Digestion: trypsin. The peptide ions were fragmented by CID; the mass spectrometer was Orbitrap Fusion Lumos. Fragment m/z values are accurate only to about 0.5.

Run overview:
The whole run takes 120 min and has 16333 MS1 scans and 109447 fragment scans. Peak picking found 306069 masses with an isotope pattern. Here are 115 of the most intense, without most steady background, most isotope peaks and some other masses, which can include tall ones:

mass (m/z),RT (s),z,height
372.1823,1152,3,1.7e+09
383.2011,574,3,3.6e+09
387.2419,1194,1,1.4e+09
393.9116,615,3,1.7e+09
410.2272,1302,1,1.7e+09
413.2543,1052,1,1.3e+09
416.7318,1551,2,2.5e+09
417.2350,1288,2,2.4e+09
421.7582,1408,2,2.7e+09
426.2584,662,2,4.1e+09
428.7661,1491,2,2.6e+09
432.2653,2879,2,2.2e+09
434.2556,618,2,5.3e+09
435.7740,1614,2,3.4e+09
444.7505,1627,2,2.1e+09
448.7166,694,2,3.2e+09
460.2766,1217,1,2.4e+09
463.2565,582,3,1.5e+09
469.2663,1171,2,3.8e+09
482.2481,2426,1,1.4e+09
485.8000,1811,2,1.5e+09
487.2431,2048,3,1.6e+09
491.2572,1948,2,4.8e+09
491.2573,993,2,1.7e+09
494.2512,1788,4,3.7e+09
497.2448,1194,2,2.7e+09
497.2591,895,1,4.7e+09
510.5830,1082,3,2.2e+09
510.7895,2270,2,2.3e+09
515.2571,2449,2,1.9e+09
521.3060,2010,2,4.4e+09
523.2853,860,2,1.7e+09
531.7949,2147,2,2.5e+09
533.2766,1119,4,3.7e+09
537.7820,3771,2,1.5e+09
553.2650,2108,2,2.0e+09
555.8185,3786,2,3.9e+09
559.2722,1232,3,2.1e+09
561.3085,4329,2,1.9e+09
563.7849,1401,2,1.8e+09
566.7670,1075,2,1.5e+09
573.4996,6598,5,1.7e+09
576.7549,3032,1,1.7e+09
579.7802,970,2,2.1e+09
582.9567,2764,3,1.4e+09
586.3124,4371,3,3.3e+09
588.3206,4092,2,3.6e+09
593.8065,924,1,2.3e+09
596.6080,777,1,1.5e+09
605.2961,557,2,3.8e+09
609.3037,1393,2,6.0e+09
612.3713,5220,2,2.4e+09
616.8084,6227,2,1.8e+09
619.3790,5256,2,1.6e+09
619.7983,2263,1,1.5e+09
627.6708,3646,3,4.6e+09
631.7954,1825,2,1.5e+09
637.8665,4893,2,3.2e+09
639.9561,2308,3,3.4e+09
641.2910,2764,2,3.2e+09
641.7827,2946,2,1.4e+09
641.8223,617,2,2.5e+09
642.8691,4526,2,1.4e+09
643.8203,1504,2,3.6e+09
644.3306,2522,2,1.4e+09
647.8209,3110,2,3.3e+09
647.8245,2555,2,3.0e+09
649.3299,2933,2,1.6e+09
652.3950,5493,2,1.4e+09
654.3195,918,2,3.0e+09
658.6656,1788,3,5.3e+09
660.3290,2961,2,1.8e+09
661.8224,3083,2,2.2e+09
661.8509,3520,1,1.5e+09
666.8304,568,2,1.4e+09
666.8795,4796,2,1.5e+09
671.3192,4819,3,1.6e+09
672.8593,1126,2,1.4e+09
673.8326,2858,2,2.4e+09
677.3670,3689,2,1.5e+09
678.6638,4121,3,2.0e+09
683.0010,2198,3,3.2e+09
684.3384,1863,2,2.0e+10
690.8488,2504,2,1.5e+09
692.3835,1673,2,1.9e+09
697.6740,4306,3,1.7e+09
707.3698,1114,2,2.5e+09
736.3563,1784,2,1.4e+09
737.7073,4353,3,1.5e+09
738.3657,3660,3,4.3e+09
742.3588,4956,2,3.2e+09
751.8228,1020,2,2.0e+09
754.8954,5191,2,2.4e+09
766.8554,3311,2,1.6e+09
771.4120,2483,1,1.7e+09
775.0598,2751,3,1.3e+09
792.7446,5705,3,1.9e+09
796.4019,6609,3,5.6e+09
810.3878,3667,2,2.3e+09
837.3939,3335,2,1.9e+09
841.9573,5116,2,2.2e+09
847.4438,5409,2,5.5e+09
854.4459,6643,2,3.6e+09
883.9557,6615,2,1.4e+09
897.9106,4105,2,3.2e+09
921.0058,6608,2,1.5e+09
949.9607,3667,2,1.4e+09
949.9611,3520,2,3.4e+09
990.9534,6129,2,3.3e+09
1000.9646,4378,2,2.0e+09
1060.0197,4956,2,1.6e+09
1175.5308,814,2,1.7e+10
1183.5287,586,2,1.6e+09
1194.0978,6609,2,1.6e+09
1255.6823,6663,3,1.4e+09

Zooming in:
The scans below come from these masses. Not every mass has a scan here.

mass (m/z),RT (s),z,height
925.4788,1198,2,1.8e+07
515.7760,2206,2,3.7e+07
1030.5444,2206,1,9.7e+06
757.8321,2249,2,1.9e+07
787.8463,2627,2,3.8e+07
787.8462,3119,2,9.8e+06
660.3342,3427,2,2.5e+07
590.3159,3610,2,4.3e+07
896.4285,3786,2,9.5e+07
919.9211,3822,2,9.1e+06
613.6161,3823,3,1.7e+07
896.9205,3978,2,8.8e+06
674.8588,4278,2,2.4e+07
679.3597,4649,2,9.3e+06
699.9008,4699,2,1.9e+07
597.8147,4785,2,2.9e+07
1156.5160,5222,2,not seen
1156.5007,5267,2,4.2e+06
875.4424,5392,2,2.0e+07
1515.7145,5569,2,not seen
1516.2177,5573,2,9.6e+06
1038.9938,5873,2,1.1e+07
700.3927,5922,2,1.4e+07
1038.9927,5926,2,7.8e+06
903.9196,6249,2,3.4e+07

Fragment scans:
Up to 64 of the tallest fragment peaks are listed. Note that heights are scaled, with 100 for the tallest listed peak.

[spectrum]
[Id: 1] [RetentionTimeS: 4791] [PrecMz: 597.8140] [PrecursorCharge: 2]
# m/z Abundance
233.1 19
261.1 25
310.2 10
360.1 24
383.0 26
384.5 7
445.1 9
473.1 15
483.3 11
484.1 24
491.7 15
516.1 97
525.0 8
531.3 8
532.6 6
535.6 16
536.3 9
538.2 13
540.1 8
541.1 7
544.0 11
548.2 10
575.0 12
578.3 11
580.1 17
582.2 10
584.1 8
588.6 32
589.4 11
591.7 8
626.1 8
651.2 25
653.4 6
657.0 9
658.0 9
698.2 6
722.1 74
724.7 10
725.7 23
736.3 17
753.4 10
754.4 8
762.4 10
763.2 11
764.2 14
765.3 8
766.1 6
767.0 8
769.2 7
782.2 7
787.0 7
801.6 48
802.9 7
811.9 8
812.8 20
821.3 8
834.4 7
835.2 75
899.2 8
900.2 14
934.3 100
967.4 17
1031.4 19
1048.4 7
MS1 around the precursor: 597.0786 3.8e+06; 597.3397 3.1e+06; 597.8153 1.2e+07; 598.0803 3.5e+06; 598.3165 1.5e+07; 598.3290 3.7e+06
Hits: {"YPVLAIC[Nethylmaleimide]YK": "99%"}
Annotation:
934.3 → y7+
516.1 → y8++
835.2 → y6+
722.1 → y5+
588.6 → p-H2O++
651.2 → y4+
261.1 → b2+
360.1 → b3+
233.1 → a2+
1031.4 → y8+
473.1 → b4+
538.2 → y3+
310.2 → y2+
1048.4 → b8+

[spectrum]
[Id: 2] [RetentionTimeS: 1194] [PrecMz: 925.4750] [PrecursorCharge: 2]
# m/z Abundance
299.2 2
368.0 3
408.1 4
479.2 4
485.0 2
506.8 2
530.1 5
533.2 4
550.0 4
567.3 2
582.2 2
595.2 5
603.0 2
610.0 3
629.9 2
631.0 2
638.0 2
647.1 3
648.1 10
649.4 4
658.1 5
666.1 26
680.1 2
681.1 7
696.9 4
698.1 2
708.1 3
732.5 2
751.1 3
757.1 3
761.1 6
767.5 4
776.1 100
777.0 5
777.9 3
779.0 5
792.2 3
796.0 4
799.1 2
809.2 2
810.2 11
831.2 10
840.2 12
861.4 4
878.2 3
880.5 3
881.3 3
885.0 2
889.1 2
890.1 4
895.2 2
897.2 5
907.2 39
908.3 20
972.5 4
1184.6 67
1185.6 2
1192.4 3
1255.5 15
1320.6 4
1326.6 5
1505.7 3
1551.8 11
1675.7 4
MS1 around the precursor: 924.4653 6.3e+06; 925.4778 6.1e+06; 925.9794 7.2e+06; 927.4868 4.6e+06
Hits: {"AVQPQAAPDSQVQGQAVR": "99%"}
Annotation:
776.1 → y15++
1184.6 → y11+
666.1 → b7+
1255.5 → y12+
840.2 → y16++
1551.8 → y15+
648.1 → b7-H2O+
831.2 → y16-H2O++
530.1 → y5+
658.1 → y6+
595.2 → b6+
1326.6 → y13+
649.4 → b7-NH3+
972.5 → y9+
1320.6 → b13+
861.4 → b9-NH3+
1675.7 → b17+
1192.4 → b12+
368.0 → a4+
878.2 → b9+
1505.7 → b15+
567.3 → a6+
1185.6 → y11+ iso1
299.2 → b3+

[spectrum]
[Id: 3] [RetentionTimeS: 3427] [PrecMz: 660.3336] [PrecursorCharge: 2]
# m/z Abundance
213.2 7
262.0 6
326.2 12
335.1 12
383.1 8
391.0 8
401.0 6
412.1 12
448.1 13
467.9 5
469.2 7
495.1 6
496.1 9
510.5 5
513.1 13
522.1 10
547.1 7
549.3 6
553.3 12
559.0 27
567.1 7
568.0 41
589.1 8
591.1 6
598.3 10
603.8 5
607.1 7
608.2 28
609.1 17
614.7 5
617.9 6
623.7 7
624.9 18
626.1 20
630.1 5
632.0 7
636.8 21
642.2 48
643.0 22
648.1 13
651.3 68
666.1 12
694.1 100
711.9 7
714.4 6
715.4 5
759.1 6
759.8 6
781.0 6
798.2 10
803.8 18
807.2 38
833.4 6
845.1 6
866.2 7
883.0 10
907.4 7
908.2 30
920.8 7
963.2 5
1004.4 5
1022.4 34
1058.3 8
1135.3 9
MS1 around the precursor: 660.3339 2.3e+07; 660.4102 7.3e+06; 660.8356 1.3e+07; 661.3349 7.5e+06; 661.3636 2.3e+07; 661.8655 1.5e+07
Hits: {"LALNTLGDMESR": "99%"}
Annotation:
694.1 → y6+
651.3 → p-H2O++
568.0 → y10++
807.2 → y7+
1022.4 → y9+
908.2 → y8+
608.2 → b6-H2O+
513.1 → b5+
412.1 → b4+
598.3 → a6+
798.2 → b8+
522.1 → y4+
1135.3 → y10+
496.1 → b5-NH3+
1058.3 → b10+
391.0 → y3+
262.0 → y2+
495.1 → b5-H2O+
603.8 → y11++

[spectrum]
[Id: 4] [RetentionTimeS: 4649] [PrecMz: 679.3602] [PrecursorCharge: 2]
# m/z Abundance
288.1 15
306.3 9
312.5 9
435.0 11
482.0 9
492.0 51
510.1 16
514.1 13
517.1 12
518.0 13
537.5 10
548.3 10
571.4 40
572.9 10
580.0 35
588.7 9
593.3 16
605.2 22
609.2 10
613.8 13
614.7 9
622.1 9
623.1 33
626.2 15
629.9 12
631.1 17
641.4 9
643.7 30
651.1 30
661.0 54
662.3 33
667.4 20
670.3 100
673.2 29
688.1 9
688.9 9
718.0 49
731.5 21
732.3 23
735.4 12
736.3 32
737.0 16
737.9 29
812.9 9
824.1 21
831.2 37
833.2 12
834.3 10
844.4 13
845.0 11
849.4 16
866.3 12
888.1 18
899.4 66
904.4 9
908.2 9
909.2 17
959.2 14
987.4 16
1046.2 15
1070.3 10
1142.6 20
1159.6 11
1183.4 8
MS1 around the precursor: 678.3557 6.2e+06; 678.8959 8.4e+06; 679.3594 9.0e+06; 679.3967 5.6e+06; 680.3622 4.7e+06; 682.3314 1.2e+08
Hits: {"QSPDVILLGEMR": "99%"}
Annotation:
670.3 → p-H2O++
492.0 → y4+
718.0 → y6+
831.2 → y7+
736.3 → b7-NH3+
605.2 → y5+
1142.6 → y10+
510.1 → b5-NH3+
849.4 → b8-NH3+
866.3 → b8+
435.0 → y3+
622.1 → b6-H2O+
1183.4 → b11+

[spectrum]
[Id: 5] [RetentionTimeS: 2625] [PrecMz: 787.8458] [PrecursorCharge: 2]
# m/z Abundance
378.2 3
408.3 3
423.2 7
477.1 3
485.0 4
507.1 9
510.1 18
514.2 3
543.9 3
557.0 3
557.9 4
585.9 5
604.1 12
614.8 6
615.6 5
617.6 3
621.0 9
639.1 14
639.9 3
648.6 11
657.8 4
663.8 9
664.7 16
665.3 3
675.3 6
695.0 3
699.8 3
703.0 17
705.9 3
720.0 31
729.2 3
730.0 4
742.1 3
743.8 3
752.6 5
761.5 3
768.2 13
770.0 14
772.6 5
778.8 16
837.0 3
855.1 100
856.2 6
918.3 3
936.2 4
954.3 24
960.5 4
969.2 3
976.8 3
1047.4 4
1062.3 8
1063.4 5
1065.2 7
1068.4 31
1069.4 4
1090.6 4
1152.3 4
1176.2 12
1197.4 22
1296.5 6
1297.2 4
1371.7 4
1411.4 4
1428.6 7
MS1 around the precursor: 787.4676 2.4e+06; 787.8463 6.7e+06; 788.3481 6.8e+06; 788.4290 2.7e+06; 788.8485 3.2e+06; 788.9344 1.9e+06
Hits: {"YDVENVSEESFEK": "99%"}
Annotation:
855.1 → y7+
1068.4 → y9+
720.0 → b6+
954.3 → y8+
1197.4 → y10+
510.1 → y4+
703.0 → b6-NH3+
778.8 → p-H2O++
639.1 → y5+
768.2 → y6+
604.1 → b5-NH3+
648.6 → y11++
621.0 → b5+
507.1 → b4+
423.2 → y3+
1428.6 → b12+
1065.2 → b9+
1296.5 → y11+
856.2 → y7+ iso1
1069.4 → y9+ iso1
1152.3 → b10+
378.2 → b3+
918.3 → b8-H2O+

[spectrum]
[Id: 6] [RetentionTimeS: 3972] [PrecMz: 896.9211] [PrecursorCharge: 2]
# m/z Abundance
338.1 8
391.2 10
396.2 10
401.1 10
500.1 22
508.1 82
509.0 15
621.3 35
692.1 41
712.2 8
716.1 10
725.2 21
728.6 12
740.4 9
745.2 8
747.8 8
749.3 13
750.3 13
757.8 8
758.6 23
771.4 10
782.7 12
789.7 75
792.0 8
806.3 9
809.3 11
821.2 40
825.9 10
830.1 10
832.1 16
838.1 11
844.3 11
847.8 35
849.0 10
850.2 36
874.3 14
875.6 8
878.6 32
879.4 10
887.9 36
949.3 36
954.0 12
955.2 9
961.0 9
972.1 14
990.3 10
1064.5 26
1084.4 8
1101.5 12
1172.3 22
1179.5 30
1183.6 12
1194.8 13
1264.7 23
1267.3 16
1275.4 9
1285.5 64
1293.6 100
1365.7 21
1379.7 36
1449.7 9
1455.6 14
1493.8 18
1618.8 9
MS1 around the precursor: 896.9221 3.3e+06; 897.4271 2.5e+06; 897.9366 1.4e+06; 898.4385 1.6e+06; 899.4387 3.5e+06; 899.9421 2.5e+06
Hits: {"DVEGVNDN[Deamidated]GAEAIGLYR": "99%"}
Annotation:
1293.6 → y12+
508.1 → y4+
789.7 → y15++
1285.5 → b13+
692.1 → y6+
821.2 → y7+
949.3 → y9+
887.9 → p-H2O++
621.3 → y5+
1179.5 → y11+
1064.5 → y10+
500.1 → b5+
1172.3 → b12+
725.2 → y14++
509.0 → y4+ iso1
1455.6 → b15+
844.3 → b8+
401.1 → b4+
1618.8 → b16+
1449.7 → y14+
338.1 → y2+
712.2 → b7-NH3+
1084.4 → b11-NH3+

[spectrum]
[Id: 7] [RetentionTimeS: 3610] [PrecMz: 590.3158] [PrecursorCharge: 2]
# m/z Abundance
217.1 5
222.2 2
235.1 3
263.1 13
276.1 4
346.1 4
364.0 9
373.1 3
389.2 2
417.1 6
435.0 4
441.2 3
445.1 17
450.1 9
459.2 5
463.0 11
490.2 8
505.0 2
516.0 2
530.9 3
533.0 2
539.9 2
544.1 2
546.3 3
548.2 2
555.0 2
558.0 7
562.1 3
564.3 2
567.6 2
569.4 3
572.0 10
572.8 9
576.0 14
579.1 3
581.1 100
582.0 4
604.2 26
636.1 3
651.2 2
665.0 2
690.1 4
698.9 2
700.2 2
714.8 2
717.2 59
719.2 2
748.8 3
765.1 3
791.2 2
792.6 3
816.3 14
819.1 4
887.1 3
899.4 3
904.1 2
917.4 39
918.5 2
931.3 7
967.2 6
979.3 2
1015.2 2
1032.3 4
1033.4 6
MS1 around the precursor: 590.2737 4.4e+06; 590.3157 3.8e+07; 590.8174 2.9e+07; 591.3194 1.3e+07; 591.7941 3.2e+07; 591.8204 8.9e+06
Hits: {"FDTVLNTLEK": "99%"}
Annotation:
581.1 → p-H2O++
717.2 → y6+
917.4 → y8+
604.2 → y5+
445.1 → b4-H2O+
816.3 → y7+
263.1 → b2+
463.0 → b4+
364.0 → b3+
450.1 → y8-H2O++
490.2 → y4+
558.0 → b5-H2O+
1033.4 → b9+
459.2 → y8++
690.1 → b6+
435.0 → a4+
346.1 → b3-H2O+
1032.3 → y9+
276.1 → y2+
899.4 → y8-H2O+
700.2 → y6-NH3+
389.2 → y3+
791.2 → b7+
918.5 → y8+ iso1

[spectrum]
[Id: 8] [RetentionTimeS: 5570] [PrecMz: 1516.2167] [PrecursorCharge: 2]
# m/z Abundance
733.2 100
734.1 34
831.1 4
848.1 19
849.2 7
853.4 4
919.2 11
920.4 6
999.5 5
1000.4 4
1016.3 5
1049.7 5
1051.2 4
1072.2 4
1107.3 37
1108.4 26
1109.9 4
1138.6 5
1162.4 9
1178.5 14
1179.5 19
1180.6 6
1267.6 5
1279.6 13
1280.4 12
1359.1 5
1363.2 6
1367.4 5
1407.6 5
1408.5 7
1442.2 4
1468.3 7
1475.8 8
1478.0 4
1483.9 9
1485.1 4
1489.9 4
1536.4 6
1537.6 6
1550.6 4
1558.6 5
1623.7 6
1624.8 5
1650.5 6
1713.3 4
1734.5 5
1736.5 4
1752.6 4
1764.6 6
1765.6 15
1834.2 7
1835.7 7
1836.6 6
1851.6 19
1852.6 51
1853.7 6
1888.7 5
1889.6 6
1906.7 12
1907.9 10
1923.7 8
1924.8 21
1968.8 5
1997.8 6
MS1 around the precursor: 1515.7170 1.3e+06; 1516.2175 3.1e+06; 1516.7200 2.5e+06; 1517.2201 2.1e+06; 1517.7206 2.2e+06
Hits: {"VVVLNTN[Deamidated]LYYSNNEQTAGMADPGEQFR": "30%", "VVVLNTNLYYSN[Deamidated]NEQTAGMADPGEQFR": "20%", "VVVLN[Deamidated]TNLYYSNNEQTAGMADPGEQFR": "15%", "VVVLNTNLYYSNNEQTAGMADPGEQFR isolated at M+1": "10%"}
Annotation (best match):
733.2 → y6+
1107.3 → y10+
734.1 → y6+ iso1
1108.4 → y10+ iso1
1924.8 → b17+
848.1 → y7+
1851.6 → y17+
1178.5 → y11+
1279.6 → y12+
1906.7 → b17-H2O+
1280.4 → y12+ iso1
919.2 → y8+
1907.9 → b17-H2O+ iso1
1162.4 → b10-H2O+
1835.7 → b16-H2O+
849.2 → y7+ iso1
1650.5 → y15+
1764.6 → y16+
920.4 → y8+ iso1
1536.4 → y14+
1537.6 → y14+ iso1
1997.8 → y18-NH3+
1734.5 → b15-H2O+
1267.6 → b11+
1407.6 → y13+
1367.4 → y24++
1752.6 → b15+
831.1 → y7-NH3+

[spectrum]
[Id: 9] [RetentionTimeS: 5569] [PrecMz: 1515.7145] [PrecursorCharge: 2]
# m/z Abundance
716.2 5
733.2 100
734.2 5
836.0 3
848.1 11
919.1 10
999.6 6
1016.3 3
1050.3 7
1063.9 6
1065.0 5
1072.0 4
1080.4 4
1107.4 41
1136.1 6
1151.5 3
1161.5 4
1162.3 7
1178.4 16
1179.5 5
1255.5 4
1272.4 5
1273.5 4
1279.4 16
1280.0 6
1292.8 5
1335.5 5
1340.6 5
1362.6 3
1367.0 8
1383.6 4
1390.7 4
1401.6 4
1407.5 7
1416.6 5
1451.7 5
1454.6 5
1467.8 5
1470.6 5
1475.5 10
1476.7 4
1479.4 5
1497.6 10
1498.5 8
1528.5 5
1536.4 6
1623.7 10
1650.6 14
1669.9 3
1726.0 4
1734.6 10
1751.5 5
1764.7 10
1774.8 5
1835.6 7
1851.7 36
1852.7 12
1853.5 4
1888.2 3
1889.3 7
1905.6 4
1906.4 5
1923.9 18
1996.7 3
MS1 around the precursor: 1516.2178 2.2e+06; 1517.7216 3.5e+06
Hits: {"VVVLNTNLYYSNNEQTAGMADPGEQFR": "99%"}
Annotation:
733.2 → y6+
1107.4 → y10+
1851.7 → y17+
1923.9 → b17+
1279.4 → y12+
1178.4 → y11+
1650.6 → y15+
848.1 → y7+
1623.7 → b14+
1764.7 → y16+
919.1 → y8+
1734.6 → b15-NH3+
1367.0 → y24++
1050.3 → y9+
1407.5 → y13+
1162.3 → b10-NH3+
1536.4 → y14+
1416.6 → y25++
734.2 → y6+ iso1
716.2 → y6-NH3+
1751.5 → b15+
1016.3 → b9+
1362.6 → b12-H2O+
1151.5 → a10+
1996.7 → y18-H2O+

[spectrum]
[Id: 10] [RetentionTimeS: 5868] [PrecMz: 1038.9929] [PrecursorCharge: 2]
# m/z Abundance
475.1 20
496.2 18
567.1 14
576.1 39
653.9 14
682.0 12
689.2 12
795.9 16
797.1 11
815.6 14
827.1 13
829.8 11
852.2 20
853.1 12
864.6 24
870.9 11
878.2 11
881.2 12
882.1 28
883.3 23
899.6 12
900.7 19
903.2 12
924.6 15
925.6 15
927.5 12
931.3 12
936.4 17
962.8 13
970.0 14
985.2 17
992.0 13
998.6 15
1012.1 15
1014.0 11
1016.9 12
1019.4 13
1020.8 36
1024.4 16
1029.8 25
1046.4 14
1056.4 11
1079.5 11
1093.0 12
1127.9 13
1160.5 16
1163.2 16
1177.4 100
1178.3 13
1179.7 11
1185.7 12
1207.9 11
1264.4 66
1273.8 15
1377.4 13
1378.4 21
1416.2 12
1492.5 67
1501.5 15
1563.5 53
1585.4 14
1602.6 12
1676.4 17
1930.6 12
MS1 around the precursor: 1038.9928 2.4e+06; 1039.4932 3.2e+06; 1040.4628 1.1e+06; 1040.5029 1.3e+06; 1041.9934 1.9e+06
Hits: {"EGTILANNSPC[Nethylmaleimide]YITGWGR": "99%"}
Annotation:
1177.4 → y9+
1492.5 → y12+
1264.4 → y10+
1563.5 → y13+
576.1 → y5+
1029.8 → p-H2O++
1378.4 → y11+
475.1 → y4+
852.2 → y7+
1501.5 → b13+
567.1 → b6-H2O+
1178.3 → y9+ iso1
853.1 → y7+ iso1
689.2 → y6+
1602.6 → b14+

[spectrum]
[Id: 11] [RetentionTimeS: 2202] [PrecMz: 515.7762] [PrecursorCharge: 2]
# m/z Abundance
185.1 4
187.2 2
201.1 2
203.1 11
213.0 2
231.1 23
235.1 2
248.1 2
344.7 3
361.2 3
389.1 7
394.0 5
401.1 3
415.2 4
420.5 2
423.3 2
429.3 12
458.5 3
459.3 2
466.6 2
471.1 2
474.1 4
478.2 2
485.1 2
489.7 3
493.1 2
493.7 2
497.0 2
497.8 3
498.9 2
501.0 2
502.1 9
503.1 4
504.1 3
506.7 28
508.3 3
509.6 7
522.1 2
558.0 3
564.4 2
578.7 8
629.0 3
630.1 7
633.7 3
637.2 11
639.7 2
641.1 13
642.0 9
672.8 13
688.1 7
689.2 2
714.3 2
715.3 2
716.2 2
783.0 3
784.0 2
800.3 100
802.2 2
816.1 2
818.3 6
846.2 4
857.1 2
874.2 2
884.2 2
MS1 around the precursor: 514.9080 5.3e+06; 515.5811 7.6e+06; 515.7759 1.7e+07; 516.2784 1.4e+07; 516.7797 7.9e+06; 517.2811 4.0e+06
Hits: {"TEYYLLTK": "98%"}
Annotation:
800.3 → y6+
506.7 → p-H2O++
231.1 → b2+
637.2 → y5+
203.1 → a2+
394.0 → b3+
474.1 → y4+
361.2 → y3+
213.0 → b2-H2O+
884.2 → b7+

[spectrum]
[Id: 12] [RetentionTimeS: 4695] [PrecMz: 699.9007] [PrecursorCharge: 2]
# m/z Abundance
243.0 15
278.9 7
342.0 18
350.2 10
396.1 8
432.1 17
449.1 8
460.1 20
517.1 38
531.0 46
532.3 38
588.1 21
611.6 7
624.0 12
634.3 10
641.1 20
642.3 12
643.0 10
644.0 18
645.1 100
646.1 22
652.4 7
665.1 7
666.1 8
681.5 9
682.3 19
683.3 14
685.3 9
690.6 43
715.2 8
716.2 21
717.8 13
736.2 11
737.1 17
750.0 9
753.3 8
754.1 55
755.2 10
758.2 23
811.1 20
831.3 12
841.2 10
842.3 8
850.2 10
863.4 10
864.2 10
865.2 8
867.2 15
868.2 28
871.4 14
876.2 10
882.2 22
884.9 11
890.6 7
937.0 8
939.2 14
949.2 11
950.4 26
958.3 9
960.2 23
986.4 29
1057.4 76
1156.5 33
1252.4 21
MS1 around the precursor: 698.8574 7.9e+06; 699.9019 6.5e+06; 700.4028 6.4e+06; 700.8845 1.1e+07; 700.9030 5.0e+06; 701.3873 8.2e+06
Hits: {"NGAVADLIGAGTIVK": "99%"}
Annotation:
645.1 → y7+
1057.4 → y11+
754.1 → b8+
690.6 → p-H2O++
517.1 → y5+
1156.5 → y12+
986.4 → y10+
758.2 → y8+
646.1 → y7+ iso1
882.2 → b10+
1252.4 → b14+
588.1 → y6+
460.1 → y4+
811.1 → b9+
641.1 → b7+
342.0 → b4+ or y3-NH3+
737.1 → b8-NH3+
243.0 → b3+
939.2 → b11+
871.4 → y9+
624.0 → b7-NH3+
736.2 → b8-H2O+
755.2 → b8+ iso1
864.2 → b10-H2O+
396.1 → b5-NH3+

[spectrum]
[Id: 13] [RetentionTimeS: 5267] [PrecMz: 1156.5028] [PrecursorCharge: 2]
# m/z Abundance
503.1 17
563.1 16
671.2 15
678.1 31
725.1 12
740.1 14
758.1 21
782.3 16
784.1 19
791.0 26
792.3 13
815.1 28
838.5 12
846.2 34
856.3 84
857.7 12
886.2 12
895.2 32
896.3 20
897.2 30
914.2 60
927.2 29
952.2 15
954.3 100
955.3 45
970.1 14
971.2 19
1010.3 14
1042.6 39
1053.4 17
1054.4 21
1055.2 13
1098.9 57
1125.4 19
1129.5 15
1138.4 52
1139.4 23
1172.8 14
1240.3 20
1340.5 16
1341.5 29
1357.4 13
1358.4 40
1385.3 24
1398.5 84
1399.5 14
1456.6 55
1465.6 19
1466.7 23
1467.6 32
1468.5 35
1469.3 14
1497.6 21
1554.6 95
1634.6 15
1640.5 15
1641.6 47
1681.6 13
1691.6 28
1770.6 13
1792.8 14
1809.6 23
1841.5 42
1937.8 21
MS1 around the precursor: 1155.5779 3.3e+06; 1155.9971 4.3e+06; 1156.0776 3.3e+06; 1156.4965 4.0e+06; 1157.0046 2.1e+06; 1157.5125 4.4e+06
Hits: {"DISGFTHGVGWC[Nethylmaleimide]APQQGAC[Nethylmaleimide]K": "90%"}
Annotation:
1554.6 → y13+
1398.5 → y11+
856.3 → y7+
914.2 → b9+
1098.9 → y19++
1456.6 → b13+
1138.4 → y9-NH3+
1042.6 → y18++
846.2 → y14++
1341.5 → y10+
927.2 → y8+
815.1 → b8+
1691.6 → y14+
1385.3 → b12+
1809.6 → b16+
1497.6 → y12+
1937.8 → b18+
758.1 → b7+
971.2 → b10+
503.1 → y4+
671.2 → y10++
1129.5 → a11+
1792.8 → y15+
1399.5 → y11+ iso1
740.1 → b7-H2O+
1681.6 → b15+
886.2 → a9+

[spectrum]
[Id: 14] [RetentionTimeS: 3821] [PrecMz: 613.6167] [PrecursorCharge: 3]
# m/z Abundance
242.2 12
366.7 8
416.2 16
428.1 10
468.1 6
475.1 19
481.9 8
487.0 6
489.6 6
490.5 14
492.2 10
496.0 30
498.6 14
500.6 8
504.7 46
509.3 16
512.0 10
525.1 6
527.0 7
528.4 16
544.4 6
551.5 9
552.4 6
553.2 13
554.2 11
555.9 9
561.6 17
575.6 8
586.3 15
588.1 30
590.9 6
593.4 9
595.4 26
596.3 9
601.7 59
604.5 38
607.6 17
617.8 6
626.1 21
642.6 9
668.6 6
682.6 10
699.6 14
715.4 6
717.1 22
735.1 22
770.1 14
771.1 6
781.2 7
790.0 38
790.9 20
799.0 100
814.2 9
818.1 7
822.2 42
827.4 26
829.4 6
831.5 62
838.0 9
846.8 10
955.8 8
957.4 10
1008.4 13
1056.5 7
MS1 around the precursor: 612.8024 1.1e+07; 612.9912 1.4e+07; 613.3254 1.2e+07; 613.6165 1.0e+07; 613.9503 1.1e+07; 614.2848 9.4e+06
Hits: {"EHYDNYWNEINTLK": "99%"}
Annotation:
831.5 → y7+
504.7 → b7++
822.2 → b6+
790.0 → b12++
588.1 → y5+
717.1 → y6+
626.1 → b9++
475.1 → y4+
607.6 → p-H2O+++
561.6 → b8++
509.3 → y8++
416.2 → y7++
1008.4 → b7+
682.6 → b10++
838.0 → b13-H2O++
781.2 → b12-H2O++
527.0 → b4-H2O+
590.9 → y9++

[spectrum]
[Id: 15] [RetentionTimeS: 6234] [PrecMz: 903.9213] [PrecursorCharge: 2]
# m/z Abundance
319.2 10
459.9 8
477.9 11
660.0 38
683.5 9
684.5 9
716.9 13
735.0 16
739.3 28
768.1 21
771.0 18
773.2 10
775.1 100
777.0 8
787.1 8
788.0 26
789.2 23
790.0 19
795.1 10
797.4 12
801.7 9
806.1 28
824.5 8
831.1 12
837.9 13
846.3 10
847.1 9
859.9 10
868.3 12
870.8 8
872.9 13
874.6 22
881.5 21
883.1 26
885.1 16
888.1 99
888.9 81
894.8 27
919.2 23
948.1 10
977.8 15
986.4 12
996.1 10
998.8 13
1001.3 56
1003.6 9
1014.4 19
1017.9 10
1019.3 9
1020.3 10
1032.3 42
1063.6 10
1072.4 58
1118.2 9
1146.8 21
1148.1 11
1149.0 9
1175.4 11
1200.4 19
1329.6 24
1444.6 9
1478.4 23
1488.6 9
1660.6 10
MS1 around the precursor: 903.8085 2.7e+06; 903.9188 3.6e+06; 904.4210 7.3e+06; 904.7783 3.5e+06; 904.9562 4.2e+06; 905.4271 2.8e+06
Hits: {"GFGTDEQAIIDC[Nethylmaleimide]LGSR": "99%"}
Annotation:
775.1 → y6+
888.1 → y7+
1072.4 → y9+
1001.3 → y8+
1032.3 → b10+
660.0 → y5+
806.1 → b8+
894.8 → p-H2O++
788.0 → b8-H2O+
1329.6 → y11+
919.2 → b9+
1014.4 → b10-H2O+
1200.4 → y10+
735.0 → b7+
477.9 → b5+
319.2 → y3+
773.2 → y13++
1444.6 → y12+
1488.6 → b13+
801.7 → y14++
459.9 → b5-H2O+

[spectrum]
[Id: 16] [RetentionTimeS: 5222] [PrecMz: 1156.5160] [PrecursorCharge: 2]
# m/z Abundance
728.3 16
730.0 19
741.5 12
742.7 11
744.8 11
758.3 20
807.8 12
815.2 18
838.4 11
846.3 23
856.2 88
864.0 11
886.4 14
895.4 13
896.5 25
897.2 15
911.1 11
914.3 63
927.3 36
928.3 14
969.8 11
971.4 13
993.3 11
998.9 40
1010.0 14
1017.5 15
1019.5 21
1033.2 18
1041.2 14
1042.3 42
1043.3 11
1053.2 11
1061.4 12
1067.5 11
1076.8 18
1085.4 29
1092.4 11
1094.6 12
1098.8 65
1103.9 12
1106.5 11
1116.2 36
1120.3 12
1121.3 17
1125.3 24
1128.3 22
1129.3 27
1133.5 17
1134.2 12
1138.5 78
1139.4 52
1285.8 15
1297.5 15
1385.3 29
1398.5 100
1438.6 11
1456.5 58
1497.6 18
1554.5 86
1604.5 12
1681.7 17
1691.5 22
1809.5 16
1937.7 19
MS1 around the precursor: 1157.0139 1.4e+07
Same precursor as scan 13. The peaks in common include that scan's y8+, y11+, y12+, y13+, y14+, y14++, y18++ and y19++.
Hits: {"DISGFTHGVGWC[Nethylmaleimide]APQQGAC[Nethylmaleimide]K": "99%"}
Annotation:
1398.5 → y11+
856.2 → y7+
1554.5 → y13+
1098.8 → y19++
914.3 → b9+
1456.5 → b13+
1042.3 → y18++
998.9 → y17++
927.3 → y8+
1385.3 → b12+
846.3 → y14++
1691.5 → y14+
758.3 → b7+
1937.7 → b18+
1497.6 → y12+
815.2 → b8+
1681.7 → b15+
1809.5 → b16+
886.4 → a9+
928.3 → y8+ iso1
971.4 → b10+
1438.6 → b13-H2O+

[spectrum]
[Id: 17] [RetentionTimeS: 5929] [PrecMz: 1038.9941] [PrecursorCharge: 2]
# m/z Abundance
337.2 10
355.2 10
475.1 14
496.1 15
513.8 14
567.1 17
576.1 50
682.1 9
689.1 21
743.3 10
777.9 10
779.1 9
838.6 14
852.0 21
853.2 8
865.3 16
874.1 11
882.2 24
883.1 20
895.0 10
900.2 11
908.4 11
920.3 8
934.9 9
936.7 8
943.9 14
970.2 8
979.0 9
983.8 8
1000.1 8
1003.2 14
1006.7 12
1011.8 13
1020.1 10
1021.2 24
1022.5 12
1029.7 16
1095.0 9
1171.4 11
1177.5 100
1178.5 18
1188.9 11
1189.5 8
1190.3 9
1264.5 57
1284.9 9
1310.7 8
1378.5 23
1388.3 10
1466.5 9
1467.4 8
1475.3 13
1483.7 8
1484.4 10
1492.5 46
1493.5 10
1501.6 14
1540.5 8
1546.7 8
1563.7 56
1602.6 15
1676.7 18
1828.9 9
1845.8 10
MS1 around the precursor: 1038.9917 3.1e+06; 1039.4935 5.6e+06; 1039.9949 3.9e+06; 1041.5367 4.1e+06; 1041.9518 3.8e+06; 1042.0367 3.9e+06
Same precursor as scan 10. The peaks in common include that scan's y4+, y5+, y6+, y9+, y10+, y11+, y12+ and y13+.
Hits: {"EGTILANNSPC[Nethylmaleimide]YITGWGR": "99%"}
Annotation:
1177.5 → y9+
1264.5 → y10+
1563.7 → y13+
576.1 → y5+
1492.5 → y12+
882.2 → b9-H2O+
1378.5 → y11+
689.1 → y6+
1178.5 → y9+ iso1
1676.7 → y14+
567.1 → b6-H2O+
1029.7 → p-H2O++
1602.6 → b14+
496.1 → b5-H2O+
1501.6 → b13+
475.1 → y4+
900.2 → b9+
1493.5 → y12+ iso1
1845.8 → b16+
1388.3 → b12+
1484.4 → b13-NH3+
682.1 → b7-NH3+
1483.7 → b13-H2O+
936.7 → y16-H2O++

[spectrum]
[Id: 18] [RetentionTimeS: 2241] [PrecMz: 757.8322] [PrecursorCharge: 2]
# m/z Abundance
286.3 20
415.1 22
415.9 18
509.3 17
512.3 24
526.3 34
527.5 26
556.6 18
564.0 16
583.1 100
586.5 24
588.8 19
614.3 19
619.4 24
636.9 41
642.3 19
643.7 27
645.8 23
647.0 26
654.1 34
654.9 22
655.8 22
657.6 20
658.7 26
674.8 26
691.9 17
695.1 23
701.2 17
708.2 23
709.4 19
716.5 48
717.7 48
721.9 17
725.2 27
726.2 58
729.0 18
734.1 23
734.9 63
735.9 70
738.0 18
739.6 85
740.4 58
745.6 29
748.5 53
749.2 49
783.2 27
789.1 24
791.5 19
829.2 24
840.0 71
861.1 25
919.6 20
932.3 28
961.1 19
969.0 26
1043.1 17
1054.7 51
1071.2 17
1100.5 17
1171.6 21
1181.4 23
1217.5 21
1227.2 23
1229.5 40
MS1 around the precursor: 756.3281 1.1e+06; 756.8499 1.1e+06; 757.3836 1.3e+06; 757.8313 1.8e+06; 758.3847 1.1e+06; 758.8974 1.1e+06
Hits: {"VWEMEGEAGTSYR": "99%"}
Annotation:
583.1 → y5+
840.0 → y8+
748.5 → p-H2O++
1229.5 → y11+
526.3 → y4+
654.1 → y6+
932.3 → b8+
783.2 → y7+
674.8 → b5+
969.0 → y9+
647.0 → a5+
861.1 → b7+
708.2 → y12++
415.1 → b3+

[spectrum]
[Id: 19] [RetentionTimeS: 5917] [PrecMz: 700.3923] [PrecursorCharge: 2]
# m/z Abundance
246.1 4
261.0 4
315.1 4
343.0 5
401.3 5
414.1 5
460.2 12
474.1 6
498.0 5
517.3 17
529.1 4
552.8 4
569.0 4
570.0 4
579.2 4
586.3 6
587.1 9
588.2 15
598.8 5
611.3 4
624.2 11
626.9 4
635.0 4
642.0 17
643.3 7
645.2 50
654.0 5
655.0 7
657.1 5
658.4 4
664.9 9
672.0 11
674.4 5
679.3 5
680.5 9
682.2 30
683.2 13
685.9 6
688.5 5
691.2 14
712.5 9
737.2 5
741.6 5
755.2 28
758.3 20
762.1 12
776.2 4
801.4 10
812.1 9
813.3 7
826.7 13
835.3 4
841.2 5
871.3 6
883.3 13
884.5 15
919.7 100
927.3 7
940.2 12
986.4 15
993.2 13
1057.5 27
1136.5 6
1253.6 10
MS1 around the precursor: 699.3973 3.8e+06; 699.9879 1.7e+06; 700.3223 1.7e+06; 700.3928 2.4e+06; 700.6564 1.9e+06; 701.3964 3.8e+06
Relative to scan 12, this peptide measures about 0.98 Da heavier. Recurring here: scan 12's y4+, y5+, y6+, y7+, y8+, y10+ and y11+.
Hits: {"N[Deamidated]GAVADLIGAGTIVK": "95%"}
Annotation:
645.2 → y7+
755.2 → b8+
1057.5 → y11+
758.3 → y8+
517.3 → y5+
986.4 → y10+
588.2 → y6+
691.2 → p-H2O++
883.3 → b10+
940.2 → b11+
460.2 → y4+
624.2 → b7-H2O+
1253.6 → b14+
1136.5 → b13-H2O+
737.2 → b8-H2O+
414.1 → b5+
343.0 → b4+
246.1 → y2+
529.1 → b6+
315.1 → a4+

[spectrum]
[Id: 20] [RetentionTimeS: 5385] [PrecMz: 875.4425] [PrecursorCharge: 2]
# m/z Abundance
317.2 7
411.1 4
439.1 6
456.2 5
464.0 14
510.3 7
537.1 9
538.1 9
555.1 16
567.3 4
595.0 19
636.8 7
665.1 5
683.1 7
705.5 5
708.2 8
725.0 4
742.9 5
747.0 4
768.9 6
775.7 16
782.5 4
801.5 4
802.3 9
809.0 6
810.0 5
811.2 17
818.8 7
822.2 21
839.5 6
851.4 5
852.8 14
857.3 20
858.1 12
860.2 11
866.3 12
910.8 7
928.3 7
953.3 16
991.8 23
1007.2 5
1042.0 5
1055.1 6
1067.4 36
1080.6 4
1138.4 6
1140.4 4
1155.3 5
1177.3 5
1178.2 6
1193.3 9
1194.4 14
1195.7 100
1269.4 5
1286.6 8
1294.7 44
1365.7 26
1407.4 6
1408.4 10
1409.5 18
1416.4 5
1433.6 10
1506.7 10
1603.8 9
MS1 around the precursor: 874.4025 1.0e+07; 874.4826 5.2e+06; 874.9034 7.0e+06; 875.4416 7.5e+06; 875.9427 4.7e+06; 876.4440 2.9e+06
Hits: {"GAAGQAVQNMNLMFGLK": "99%"}
Annotation:
1195.7 → y10+
1294.7 → y11+
1067.4 → y9+
1365.7 → y12+
822.2 → y7+
595.0 → y5+
811.2 → y15++
953.3 → y8+
555.1 → b7+
775.7 → y14++
464.0 → y4+
866.3 → p-H2O++
1433.6 → b14+
1603.8 → b16+
538.1 → b7-NH3+
537.1 → b7-H2O+
708.2 → y6+
1286.6 → b13+
317.2 → y3+
928.3 → b10+
1138.4 → b12-NH3+
439.1 → b6-NH3+
665.1 → b8-H2O+
1155.3 → b12+
456.2 → b6+
1416.4 → b14-NH3+
1269.4 → b13-NH3+

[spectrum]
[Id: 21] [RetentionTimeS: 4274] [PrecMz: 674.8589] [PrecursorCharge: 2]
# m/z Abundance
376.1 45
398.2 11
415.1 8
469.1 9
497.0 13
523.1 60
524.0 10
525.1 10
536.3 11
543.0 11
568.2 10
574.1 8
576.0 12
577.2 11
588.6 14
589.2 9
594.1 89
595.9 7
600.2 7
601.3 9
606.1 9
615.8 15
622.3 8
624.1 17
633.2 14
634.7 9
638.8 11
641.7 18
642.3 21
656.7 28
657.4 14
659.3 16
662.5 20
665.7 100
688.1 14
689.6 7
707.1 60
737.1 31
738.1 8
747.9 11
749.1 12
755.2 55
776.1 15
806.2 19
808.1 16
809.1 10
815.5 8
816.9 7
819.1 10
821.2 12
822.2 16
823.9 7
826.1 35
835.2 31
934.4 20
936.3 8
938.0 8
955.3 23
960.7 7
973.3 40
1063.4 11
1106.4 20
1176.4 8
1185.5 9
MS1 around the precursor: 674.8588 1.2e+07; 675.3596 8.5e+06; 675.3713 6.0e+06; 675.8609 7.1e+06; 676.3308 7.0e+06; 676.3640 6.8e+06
Hits: {"ATIEQVLAFNDK": "99%"}
Annotation:
665.7 → p-H2O++
594.1 → y5+
707.1 → y6+
523.1 → y4+
755.2 → b7+
376.1 → y3+
973.3 → b9+
826.1 → b8+
955.3 → b9-H2O+
934.4 → y8+
806.2 → y7+
624.1 → b6-H2O+
808.1 → b8-H2O+
588.6 → y10++
576.0 → y5-H2O+
543.0 → b5+
1063.4 → y9+
525.1 → b5-H2O+
809.1 → b8-H2O+ iso1
524.0 → y4+ iso1
1176.4 → y10+
415.1 → b4+

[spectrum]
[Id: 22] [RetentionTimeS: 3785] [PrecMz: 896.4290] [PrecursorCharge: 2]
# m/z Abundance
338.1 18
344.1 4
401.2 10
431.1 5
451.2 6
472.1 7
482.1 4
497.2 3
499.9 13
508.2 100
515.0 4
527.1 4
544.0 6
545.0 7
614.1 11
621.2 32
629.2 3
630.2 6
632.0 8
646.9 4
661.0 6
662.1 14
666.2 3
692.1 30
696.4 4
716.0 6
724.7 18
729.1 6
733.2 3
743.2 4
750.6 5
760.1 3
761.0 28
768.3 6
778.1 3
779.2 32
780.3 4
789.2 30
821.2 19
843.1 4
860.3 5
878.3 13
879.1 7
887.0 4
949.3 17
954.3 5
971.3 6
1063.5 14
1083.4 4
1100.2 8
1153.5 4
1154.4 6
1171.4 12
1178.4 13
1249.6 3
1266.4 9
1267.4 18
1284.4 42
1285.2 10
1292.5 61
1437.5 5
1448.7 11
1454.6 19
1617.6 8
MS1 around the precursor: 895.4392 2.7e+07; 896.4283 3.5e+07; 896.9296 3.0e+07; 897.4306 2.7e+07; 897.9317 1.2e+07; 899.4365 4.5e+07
Against scan 6, the neutral mass is about 0.98 Da lighter. Recurring here: that scan's b5+, y2+, y4+, y5+, y6+, y7+, y9+ and y14++.
Hits: {"DVEGVNDNGAEAIGLYR": "99%"}
Annotation:
508.2 → y4+
1292.5 → y12+
1284.4 → b13+
621.2 → y5+
692.1 → y6+
789.2 → y15++
1454.6 → b15+
821.2 → y7+
1267.4 → b13-NH3+
724.7 → y14++
338.1 → y2+
949.3 → y9+
1063.5 → y10+
499.9 → b5+
1178.4 → y11+
1171.4 → b12+
614.1 → b6+
1448.7 → y14+
401.2 → b4+
1266.4 → b13-H2O+
1617.6 → b16+
1100.2 → b11+
472.1 → a5+
1154.4 → b12-NH3+
971.3 → b10+
729.1 → b7+
451.2 → y3+
954.3 → b10-NH3+
1437.5 → b15-NH3+
696.4 → y13++
646.9 → y12++
1083.4 → b11-NH3+
482.1 → b5-H2O+
1153.5 → b12-H2O+
344.1 → b3+
843.1 → b8+

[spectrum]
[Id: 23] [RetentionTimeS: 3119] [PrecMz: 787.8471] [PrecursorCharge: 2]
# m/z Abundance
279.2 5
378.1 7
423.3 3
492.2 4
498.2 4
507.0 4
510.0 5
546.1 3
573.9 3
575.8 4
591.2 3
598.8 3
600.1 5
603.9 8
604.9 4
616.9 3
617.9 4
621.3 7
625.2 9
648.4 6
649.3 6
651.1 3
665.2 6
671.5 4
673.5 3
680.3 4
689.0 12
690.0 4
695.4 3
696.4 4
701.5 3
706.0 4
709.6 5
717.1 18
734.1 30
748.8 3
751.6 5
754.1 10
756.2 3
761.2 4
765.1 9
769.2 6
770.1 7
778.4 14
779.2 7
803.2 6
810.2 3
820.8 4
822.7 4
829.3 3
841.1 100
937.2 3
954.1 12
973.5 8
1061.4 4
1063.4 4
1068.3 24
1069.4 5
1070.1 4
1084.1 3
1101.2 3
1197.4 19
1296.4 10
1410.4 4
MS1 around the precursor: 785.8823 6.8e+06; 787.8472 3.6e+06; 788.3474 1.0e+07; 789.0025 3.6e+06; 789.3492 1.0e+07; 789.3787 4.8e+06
The same precursor as scan 5, but 8 min later. Recurring here: that scan's b3+, b4+, y4+, y8+, y9+, y10+ and y11+.
Hits: {"YDVENVSEESFEK": "98%"}
Annotation:
1068.3 → y9+
1197.4 → y10+
778.4 → p-H2O++
954.1 → y8+
1296.4 → y11+
603.9 → b5-NH3+
378.1 → b3+
510.0 → y4+
1069.4 → y9+ iso1
507.0 → b4+
1410.4 → b12-H2O+
492.2 → y4-H2O+
604.9 → b5-NH3+ iso1
937.2 → y8-NH3+

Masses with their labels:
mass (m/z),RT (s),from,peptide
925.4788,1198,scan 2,AVQPQAAPDSQVQGQAVR
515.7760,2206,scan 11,TEYYLLTK
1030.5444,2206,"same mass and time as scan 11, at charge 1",TEYYLLTK
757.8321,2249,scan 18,VWEMEGEAGTSYR
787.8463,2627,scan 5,YDVENVSEESFEK
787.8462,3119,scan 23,YDVENVSEESFEK
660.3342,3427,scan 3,LALNTLGDMESR
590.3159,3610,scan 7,FDTVLNTLEK
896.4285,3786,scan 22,DVEGVNDNGAEAIGLYR
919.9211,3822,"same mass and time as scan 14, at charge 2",EHYDNYWNEINTLK
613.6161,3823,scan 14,EHYDNYWNEINTLK
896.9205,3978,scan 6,DVEGVNDN[Deamidated]GAEAIGLYR
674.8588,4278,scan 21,ATIEQVLAFNDK
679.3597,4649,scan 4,QSPDVILLGEMR
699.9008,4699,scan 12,NGAVADLIGAGTIVK
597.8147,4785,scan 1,YPVLAIC[Nethylmaleimide]YK
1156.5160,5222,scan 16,DISGFTHGVGWC[Nethylmaleimide]APQQGAC[Nethylmaleimide]K
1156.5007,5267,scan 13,DISGFTHGVGWC[Nethylmaleimide]APQQGAC[Nethylmaleimide]K
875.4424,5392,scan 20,GAAGQAVQNMNLMFGLK
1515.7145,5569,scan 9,VVVLNTNLYYSNNEQTAGMADPGEQFR
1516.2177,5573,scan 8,VVVLNTN[Deamidated]LYYSNNEQTAGMADPGEQFR (only a guess)
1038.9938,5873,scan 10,EGTILANNSPC[Nethylmaleimide]YITGWGR
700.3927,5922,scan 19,N[Deamidated]GAVADLIGAGTIVK
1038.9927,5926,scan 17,EGTILANNSPC[Nethylmaleimide]YITGWGR
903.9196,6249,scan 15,GFGTDEQAIIDC[Nethylmaleimide]LGSR